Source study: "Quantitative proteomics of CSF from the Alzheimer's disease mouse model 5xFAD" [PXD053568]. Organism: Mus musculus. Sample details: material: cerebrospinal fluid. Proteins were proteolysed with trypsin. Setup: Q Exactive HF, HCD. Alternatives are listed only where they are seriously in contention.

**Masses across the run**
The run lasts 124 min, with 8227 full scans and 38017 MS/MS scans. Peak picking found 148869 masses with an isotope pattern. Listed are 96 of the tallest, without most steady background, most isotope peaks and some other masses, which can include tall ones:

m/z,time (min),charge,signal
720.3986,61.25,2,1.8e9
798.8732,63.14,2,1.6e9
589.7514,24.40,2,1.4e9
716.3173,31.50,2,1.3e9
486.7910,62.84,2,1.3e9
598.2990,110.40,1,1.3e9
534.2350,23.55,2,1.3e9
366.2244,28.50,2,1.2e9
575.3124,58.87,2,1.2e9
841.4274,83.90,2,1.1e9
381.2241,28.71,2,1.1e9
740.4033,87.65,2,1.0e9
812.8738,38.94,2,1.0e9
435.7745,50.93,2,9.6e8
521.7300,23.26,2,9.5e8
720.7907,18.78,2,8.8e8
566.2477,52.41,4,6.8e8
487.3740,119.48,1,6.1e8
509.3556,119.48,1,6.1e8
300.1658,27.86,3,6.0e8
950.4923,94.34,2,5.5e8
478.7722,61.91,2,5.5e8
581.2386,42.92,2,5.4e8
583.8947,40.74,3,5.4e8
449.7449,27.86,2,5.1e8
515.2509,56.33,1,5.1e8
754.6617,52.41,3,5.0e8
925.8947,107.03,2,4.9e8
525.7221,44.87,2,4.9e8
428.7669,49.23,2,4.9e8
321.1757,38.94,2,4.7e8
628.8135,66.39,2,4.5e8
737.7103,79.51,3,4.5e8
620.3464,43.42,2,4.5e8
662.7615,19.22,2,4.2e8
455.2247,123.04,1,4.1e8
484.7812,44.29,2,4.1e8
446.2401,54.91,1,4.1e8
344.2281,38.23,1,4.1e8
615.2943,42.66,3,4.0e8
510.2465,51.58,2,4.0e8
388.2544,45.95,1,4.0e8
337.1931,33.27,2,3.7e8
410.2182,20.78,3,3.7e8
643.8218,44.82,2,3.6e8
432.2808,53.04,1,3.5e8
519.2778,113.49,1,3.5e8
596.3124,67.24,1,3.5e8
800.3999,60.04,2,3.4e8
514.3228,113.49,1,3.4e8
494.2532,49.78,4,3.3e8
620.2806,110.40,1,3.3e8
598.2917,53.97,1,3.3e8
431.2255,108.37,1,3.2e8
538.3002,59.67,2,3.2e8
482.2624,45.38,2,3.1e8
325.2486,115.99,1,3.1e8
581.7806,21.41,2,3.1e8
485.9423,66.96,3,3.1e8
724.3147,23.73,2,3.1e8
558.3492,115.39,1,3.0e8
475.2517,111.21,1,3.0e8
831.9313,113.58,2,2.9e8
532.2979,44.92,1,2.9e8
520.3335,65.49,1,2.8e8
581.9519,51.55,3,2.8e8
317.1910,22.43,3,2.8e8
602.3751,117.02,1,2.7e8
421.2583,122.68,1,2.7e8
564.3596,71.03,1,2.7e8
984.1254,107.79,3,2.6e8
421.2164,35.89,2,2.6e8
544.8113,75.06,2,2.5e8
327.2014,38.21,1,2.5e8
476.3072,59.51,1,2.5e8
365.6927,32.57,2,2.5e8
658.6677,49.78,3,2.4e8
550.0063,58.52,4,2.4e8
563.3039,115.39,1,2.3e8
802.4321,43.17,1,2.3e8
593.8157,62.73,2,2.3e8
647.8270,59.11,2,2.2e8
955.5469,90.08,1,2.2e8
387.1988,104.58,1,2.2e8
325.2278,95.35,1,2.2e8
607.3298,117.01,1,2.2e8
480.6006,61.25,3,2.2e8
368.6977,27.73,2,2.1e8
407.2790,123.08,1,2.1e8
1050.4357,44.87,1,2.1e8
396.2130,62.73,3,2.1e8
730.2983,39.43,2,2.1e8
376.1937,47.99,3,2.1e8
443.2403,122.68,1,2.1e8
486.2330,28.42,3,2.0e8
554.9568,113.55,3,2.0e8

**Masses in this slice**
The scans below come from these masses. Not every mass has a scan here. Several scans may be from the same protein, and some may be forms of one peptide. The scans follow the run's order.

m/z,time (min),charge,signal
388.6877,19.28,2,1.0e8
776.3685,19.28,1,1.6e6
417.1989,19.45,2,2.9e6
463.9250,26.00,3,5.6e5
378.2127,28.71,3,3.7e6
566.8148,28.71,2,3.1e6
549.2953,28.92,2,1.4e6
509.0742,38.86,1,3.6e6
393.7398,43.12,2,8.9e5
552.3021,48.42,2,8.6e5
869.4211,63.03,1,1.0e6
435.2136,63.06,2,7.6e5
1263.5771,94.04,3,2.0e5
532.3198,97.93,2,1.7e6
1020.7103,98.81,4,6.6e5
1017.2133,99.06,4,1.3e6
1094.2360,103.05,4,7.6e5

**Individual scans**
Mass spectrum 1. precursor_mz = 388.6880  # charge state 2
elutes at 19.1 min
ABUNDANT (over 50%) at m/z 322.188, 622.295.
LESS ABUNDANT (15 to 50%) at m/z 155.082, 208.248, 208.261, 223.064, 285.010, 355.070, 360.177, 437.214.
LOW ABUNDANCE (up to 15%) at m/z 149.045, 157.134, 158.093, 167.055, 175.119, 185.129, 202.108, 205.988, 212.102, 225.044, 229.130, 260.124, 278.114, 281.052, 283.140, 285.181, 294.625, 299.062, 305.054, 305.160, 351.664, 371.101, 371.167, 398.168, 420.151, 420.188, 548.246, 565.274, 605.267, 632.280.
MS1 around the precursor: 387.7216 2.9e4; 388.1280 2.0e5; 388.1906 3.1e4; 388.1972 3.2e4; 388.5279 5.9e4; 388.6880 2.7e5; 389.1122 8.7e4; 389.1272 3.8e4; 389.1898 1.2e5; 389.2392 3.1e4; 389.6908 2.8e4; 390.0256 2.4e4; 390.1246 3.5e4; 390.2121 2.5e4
Ion assignments: 155.082 (b2), 158.093 (y1-NH3), 175.119 (y1), 212.102 (b3), 283.140 (y4++), 305.160 (y2-NH3), 322.188 (y2), 351.664 (y6-NH3++), 360.177 (y6++), 398.168 (internal-PGQD), 420.188 (y3-NH3), 437.214 (y3), 548.246 (y4-NH3), 565.274 (y4), 605.267 (y5-NH3), 622.295 (y5)
Top hit: GPGQDFR (99%)
From: Prostaglandin-H2 D-isomerase (Ptgds, O09114)

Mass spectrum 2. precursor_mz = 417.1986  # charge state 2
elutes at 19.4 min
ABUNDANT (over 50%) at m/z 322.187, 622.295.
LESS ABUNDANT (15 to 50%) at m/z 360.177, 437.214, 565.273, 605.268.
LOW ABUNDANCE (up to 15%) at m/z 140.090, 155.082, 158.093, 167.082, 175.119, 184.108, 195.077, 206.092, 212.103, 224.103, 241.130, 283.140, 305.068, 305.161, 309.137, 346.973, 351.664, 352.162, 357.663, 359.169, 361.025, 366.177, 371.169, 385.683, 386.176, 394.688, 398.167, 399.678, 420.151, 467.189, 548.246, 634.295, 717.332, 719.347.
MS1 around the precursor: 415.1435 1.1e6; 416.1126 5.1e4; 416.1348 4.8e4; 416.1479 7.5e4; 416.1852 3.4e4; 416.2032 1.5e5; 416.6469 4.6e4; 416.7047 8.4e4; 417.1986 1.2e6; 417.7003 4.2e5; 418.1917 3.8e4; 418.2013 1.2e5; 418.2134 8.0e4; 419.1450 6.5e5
Compared with scan 1, this peptide measures about 57.02 Da heavier. The peaks in common include scan 1's y1, y2, y3, y4, y4++, y5 and y6++. Moved by the same mass: scan 1's b2 to 212.103.
Ion assignments: 155.082 (internal-PG), 158.093 (y1-NH3), 175.119 (y1), 184.108 (a2), 212.103 (b2), 241.130 (a3), 283.140 (y4++), 305.161 (y2-NH3), 322.187 (y2), 351.664 (y6-NH3++), 360.177 (y6++), 398.167 (internal-PGQD), 437.214 (y3), 548.246 (y4-NH3), 565.273 (y4), 605.268 (y5-NH3), 622.295 (y5), 719.347 (y6)
Top hit: (cam)-GPGQDFR (85%)
From: Prostaglandin-H2 D-isomerase (Ptgds, O09114)

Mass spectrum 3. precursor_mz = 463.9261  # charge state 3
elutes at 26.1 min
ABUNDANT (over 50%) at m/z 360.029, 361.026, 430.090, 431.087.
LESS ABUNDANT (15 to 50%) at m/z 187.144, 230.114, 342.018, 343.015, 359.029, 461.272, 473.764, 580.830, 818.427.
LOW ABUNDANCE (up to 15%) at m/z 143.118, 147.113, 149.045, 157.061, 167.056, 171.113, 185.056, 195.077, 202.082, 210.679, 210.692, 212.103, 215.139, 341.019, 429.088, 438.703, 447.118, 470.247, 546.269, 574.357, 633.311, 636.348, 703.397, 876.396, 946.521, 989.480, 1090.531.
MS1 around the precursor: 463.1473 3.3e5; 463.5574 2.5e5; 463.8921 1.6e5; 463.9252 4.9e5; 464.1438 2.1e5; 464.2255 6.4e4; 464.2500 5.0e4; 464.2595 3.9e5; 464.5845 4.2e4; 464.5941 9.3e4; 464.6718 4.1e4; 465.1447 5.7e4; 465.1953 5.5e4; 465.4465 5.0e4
Ion assignments: 147.113 (y1), 212.103 (b2-H2O), 230.114 (b2), 461.272 (y3), 473.764 (y7++), 574.357 (y4), 580.830 (y9++), 636.348 (y10-NH3++), 703.397 (y5), 818.427 (y6), 946.521 (y7)
Top hit: TQTLKDELK(cam)EK (65%); or TQTLKDELKE(cam)K (10%)
These differ only in where the modification sits.
From: Prostaglandin-H2 D-isomerase (Ptgds, O09114), if the peptide is right

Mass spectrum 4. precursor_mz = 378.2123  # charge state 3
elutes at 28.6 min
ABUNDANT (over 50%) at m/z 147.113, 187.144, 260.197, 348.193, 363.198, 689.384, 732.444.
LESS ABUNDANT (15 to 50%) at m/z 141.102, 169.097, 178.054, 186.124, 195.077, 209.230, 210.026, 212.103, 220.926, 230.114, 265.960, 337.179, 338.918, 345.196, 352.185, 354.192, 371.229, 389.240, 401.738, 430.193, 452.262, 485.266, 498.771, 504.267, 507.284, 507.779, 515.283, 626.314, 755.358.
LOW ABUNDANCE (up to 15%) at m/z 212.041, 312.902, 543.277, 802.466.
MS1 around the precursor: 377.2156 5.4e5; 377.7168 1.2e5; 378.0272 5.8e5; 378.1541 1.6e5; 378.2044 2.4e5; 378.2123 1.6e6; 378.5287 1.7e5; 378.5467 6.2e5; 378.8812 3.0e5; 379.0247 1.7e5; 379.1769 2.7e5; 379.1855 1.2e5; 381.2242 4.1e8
Ion assignments: 147.113 (y1), 212.103 (b2-H2O), 230.114 (b2), 260.197 (y2), 345.196 (y5++), 371.229 (y3-H2O), 389.240 (y3), 401.738 (y6++), 430.193 (internal-K(cam)DE), 452.262 (y7++), 504.267 (y4), 507.284 (y8-H2O++), 507.779 (y8-NH3++), 515.283 (internal-TLK(cam)D), 543.277 (internal-LK(cam)DE), 689.384 (y5), 802.466 (y6)
Top hit: TQTLK(cam)DELK (75%)
From: Prostaglandin-H2 D-isomerase (Ptgds, O09114), if the peptide is right

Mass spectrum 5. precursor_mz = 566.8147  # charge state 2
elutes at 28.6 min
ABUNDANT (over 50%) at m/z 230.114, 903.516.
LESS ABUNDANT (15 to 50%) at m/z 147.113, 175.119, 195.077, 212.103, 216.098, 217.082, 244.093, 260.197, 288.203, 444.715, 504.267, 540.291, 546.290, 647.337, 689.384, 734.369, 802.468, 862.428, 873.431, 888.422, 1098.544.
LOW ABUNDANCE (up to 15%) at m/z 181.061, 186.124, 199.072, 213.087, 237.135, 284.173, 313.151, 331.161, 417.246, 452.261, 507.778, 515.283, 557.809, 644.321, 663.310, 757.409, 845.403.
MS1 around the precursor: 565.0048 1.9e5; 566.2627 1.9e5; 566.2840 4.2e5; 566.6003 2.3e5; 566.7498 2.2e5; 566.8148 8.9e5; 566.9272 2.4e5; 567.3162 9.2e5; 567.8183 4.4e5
Ion assignments: 147.113 (y1), 212.103 (b2-H2O), 213.087 (b2-NH3), 230.114 (b2), 260.197 (y2), 313.151 (b3-H2O), 331.161 (b3), 452.261 (y7++), 504.267 (y4), 507.778 (y8-NH3++), 515.283 (internal-TLK(cam)D), 557.809 (prec-H2O++), 689.384 (y5), 802.468 (y6), 873.431 (b7), 903.516 (y7)
Top hit: TQTLK(cam)DELK (75%)
From: Prostaglandin-H2 D-isomerase (Ptgds, O09114), if the peptide is right

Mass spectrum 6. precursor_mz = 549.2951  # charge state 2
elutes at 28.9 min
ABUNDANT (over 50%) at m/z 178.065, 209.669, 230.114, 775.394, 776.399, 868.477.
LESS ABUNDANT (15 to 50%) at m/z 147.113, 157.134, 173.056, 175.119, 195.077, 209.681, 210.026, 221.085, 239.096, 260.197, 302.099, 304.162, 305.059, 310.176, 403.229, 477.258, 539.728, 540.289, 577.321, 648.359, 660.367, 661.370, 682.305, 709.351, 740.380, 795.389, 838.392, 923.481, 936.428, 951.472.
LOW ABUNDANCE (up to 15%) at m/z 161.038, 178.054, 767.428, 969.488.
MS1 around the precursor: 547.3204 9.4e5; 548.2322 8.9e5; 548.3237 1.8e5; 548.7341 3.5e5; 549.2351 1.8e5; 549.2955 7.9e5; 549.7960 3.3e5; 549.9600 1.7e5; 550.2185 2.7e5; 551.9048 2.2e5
Ion assignments: 147.113 (y1), 230.114 (b2), 260.197 (y2), 540.289 (prec-H2O++), 709.351 (b6), 767.428 (y6), 838.392 (b7), 868.477 (y7), 923.481 (a8), 951.472 (b8)
Top hit: TQTLKDELK with a sodium ion in place of a proton (+21.982 Da); the site is not settled (90%)
From: Prostaglandin-H2 D-isomerase (Ptgds, O09114)

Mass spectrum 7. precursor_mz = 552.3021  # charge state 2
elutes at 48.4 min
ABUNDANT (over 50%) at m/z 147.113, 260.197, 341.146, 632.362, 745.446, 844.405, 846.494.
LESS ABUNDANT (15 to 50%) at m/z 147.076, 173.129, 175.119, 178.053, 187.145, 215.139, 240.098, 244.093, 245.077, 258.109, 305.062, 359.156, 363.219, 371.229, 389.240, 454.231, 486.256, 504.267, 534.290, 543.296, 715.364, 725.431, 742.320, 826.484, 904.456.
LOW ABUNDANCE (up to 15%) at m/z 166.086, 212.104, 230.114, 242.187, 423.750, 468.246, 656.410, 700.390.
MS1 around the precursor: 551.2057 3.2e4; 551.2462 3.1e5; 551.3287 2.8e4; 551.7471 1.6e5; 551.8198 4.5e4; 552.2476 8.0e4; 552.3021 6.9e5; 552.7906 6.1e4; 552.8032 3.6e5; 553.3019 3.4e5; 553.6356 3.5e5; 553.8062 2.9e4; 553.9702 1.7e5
Relative to scan 6, this peptide measures about 6.01 Da heavier. The peaks in common include scan 6's y1 and y2. Moved by the same mass: scan 6's b6 to 715.364, b7 to 844.405.
Ion assignments: 147.113 (y1), 187.145 (internal-TL-CO), 215.139 (internal-TL), 230.114 (a2), 240.098 (b2-H2O), 242.187 (y2-H2O), 245.077 (internal-DE), 258.109 (b2), 260.197 (y2), 341.146 (b3-H2O), 359.156 (b3), 371.229 (y3-H2O), 389.240 (y3), 423.750 (y7++), 454.231 (b4-H2O), 486.256 (y4-H2O), 504.267 (y4), 543.296 (prec-H2O++), 632.362 (y5), 715.364 (b6), 745.446 (y6), 844.405 (b7), 846.494 (y7)
Top hit: (fo)-TQTLKDELK (90%)
From: Prostaglandin-H2 D-isomerase (Ptgds, O09114)

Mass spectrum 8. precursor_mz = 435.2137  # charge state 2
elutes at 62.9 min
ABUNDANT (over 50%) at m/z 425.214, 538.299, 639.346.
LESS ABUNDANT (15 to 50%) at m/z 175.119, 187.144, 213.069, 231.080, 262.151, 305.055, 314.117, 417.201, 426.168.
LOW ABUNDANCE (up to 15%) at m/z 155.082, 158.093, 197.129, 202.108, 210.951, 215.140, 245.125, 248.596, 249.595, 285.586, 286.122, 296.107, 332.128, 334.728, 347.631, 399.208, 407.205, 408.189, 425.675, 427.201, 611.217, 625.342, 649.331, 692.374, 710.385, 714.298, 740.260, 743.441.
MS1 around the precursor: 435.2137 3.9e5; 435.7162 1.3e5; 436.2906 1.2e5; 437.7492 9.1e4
Ion assignments: 158.093 (y1-NH3), 175.119 (y1), 187.144 (internal-TL-CO), 197.129 (internal-TL-H2O), 213.069 (b2-H2O), 215.140 (internal-TL), 231.080 (b2), 245.125 (y2-NH3), 262.151 (y2), 314.117 (b3-H2O), 332.128 (b3), 407.205 (y3-H2O), 408.189 (y3-NH3), 425.214 (y3), 427.201 (b4-H2O), 538.299 (y4), 639.346 (y5), 692.374 (y6-H2O), 710.385 (y6)
Top hit: (fo)-MATLYSR (90%)
From: Prostaglandin-H2 D-isomerase (Ptgds, O09114)

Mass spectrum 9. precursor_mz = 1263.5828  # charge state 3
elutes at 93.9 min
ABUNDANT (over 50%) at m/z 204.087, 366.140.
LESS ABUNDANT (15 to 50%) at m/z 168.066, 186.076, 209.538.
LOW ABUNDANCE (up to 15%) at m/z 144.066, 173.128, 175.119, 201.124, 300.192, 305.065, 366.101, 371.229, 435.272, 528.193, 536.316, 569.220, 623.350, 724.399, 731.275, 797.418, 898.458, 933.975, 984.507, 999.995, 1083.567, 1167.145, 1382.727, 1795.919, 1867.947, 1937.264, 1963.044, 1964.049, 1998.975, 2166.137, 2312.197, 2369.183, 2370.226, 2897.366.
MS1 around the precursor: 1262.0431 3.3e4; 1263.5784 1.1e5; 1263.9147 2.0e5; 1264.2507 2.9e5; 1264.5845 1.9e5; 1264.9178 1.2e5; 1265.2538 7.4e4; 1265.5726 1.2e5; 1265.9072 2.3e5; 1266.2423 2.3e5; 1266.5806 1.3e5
Ion assignments: 144.066 (oxonium HexNAc fragment), 168.066 (oxonium HexNAc-2H2O), 173.128 (a2), 175.119 (y1), 186.076 (oxonium HexNAc-H2O), 201.124 (b2), 204.087 (oxonium HexNAc), 300.192 (b3), 366.140 (oxonium HexHexNAc), 371.229 (b4), 435.272 (y3), 528.193 (oxonium Hex2HexNAc), 536.316 (y4), 623.350 (y5), 724.399 (y6), 1083.567 (Y1++), 1963.044 (Y0), 1964.049 (Y0 isotope), 2166.137 (Y1)
Top hit: TVVAPSTEGGLNLTSTFLR, glycosylated (about 1826 Da of glycan, composition uncertain) (90%)
From: Prostaglandin-H2 D-isomerase (Ptgds, O09114)

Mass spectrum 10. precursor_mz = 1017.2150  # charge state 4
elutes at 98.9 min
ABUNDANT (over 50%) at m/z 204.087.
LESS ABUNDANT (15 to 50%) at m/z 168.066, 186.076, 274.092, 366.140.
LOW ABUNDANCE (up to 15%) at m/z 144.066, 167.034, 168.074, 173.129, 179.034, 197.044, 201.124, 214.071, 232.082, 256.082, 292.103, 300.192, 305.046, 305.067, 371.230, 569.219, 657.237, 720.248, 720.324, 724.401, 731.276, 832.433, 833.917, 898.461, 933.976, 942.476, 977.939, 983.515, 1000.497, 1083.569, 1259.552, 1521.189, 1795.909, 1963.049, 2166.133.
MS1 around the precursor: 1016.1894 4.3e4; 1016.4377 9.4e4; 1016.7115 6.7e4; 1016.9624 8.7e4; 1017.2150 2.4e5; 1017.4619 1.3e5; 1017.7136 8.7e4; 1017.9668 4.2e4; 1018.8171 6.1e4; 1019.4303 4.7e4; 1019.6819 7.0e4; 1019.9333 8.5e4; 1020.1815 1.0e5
Ion assignments: 144.066 (oxonium HexNAc fragment), 168.066 (oxonium HexNAc-2H2O), 173.129 (a2), 186.076 (oxonium HexNAc-H2O), 201.124 (b2), 204.087 (oxonium HexNAc), 300.192 (b3), 366.140 (oxonium HexHexNAc), 371.230 (b4), 724.401 (y6), 832.433 (y16++), 1083.569 (Y1++), 1963.049 (Y0), 2166.133 (Y1)
Top hit: TVVAPSTEGGLNLTSTFLR plus an N-glycan near 2102 Da; its composition is open, taking the precursor as the M+1 isotope peak (90%)
From: Prostaglandin-H2 D-isomerase (Ptgds, O09114)

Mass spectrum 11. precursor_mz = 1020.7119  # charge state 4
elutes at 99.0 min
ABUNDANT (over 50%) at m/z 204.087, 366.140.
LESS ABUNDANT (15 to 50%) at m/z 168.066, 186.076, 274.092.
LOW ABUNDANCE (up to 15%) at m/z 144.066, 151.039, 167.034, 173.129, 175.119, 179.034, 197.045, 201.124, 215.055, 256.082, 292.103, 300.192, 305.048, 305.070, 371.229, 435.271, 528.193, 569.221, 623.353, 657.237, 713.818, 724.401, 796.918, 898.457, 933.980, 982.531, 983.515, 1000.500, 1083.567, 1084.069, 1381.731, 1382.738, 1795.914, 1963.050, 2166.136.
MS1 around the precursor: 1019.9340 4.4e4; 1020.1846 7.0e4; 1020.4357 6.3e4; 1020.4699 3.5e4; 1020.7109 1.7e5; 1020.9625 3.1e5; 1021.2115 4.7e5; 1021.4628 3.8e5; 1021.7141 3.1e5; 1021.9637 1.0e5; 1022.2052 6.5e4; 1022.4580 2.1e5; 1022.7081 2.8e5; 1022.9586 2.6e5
Ion assignments: 144.066 (oxonium HexNAc fragment), 168.066 (oxonium HexNAc-2H2O), 173.129 (a2), 175.119 (y1), 186.076 (oxonium HexNAc-H2O), 201.124 (b2), 204.087 (oxonium HexNAc), 274.092 (oxonium NeuAc-H2O), 292.103 (oxonium NeuAc), 300.192 (b3), 366.140 (oxonium HexHexNAc), 371.229 (b4), 435.271 (y3), 528.193 (oxonium Hex2HexNAc), 623.353 (y5), 657.237 (oxonium HexHexNAcNeuAc), 724.401 (y6), 796.918 (y15++), 1083.567 (Y1++), 1084.069 (Y1++ isotope), 1963.050 (Y0), 2166.136 (Y1)
Top hit: TVVAPSTEGGLN(HexNAc5Hex5NeuAc1)LTSTFLR (90%)
From: Prostaglandin-H2 D-isomerase (Ptgds, O09114)

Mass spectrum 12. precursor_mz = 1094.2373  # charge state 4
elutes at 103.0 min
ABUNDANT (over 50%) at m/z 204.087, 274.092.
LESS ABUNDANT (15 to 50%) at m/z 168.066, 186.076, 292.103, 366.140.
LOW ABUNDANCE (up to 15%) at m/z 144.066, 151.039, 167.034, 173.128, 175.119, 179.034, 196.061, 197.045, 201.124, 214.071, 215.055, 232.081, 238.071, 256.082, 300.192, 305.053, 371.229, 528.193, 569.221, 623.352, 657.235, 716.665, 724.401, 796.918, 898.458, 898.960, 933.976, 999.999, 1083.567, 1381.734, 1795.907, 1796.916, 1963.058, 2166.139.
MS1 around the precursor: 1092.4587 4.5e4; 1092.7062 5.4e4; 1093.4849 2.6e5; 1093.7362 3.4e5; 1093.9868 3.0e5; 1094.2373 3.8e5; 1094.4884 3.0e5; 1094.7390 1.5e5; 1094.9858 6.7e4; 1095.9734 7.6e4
Ion assignments: 144.066 (oxonium HexNAc fragment), 168.066 (oxonium HexNAc-2H2O), 173.128 (a2), 175.119 (y1), 186.076 (oxonium HexNAc-H2O), 201.124 (b2), 204.087 (oxonium HexNAc), 274.092 (oxonium NeuAc-H2O), 292.103 (oxonium NeuAc), 300.192 (b3), 366.140 (oxonium HexHexNAc), 371.229 (b4), 528.193 (oxonium Hex2HexNAc), 623.352 (y5), 657.235 (oxonium HexHexNAcNeuAc), 724.401 (y6), 796.918 (y15++), 1083.567 (Y1++), 1963.058 (Y0), 2166.139 (Y1)
Top hit: TVVAPSTEGGLNLTSTFLR plus an N-glycan near 2409 Da; its composition is open, taking the precursor as the M+2 isotope peak (90%)
From: Prostaglandin-H2 D-isomerase (Ptgds, O09114)

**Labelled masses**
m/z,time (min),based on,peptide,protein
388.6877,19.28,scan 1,GPGQDFR,Ptgds
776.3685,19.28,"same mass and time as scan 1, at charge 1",GPGQDFR,Ptgds
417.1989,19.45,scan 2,(cam)-GPGQDFR,Ptgds
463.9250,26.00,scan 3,TQTLKDELK(cam)EK (uncertain),"Ptgds, if the peptide is right"
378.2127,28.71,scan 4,TQTLK(cam)DELK (uncertain),"Ptgds, if the peptide is right"
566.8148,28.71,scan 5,TQTLK(cam)DELK (uncertain),"Ptgds, if the peptide is right"
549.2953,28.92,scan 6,TQTLKDELK with a sodium ion in place of a proton (+21.982 Da) (unlocalised),Ptgds
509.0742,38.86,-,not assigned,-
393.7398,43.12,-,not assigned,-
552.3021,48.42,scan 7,(fo)-TQTLKDELK,Ptgds
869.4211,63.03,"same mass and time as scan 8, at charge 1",(fo)-MATLYSR,Ptgds
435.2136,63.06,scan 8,(fo)-MATLYSR,Ptgds
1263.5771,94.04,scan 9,TVVAPSTEGGLNLTSTFLR plus an N-glycan near 1826 Da; its composition is open,Ptgds
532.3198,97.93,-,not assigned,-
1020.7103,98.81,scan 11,TVVAPSTEGGLN(HexNAc5Hex5NeuAc1)LTSTFLR,Ptgds
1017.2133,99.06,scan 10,"TVVAPSTEGGLNLTSTFLR, glycosylated (about 2102 Da of glycan, composition uncertain), taking the precursor as the M+1 isotope peak",Ptgds
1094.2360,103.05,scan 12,"TVVAPSTEGGLNLTSTFLR, glycosylated (about 2409 Da of glycan, composition uncertain), taking the precursor as the M+2 isotope peak",Ptgds

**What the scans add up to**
- Scans 1, 2, 6, 7, 8, 9, 10, 11 and 12: 4 peptides of Prostaglandin-H2 D-isomerase (Ptgds, O09114). These scans cover residues 67-85 and 138-160 of its 189 residues. Scans 3, 4 and 5 may belong here too.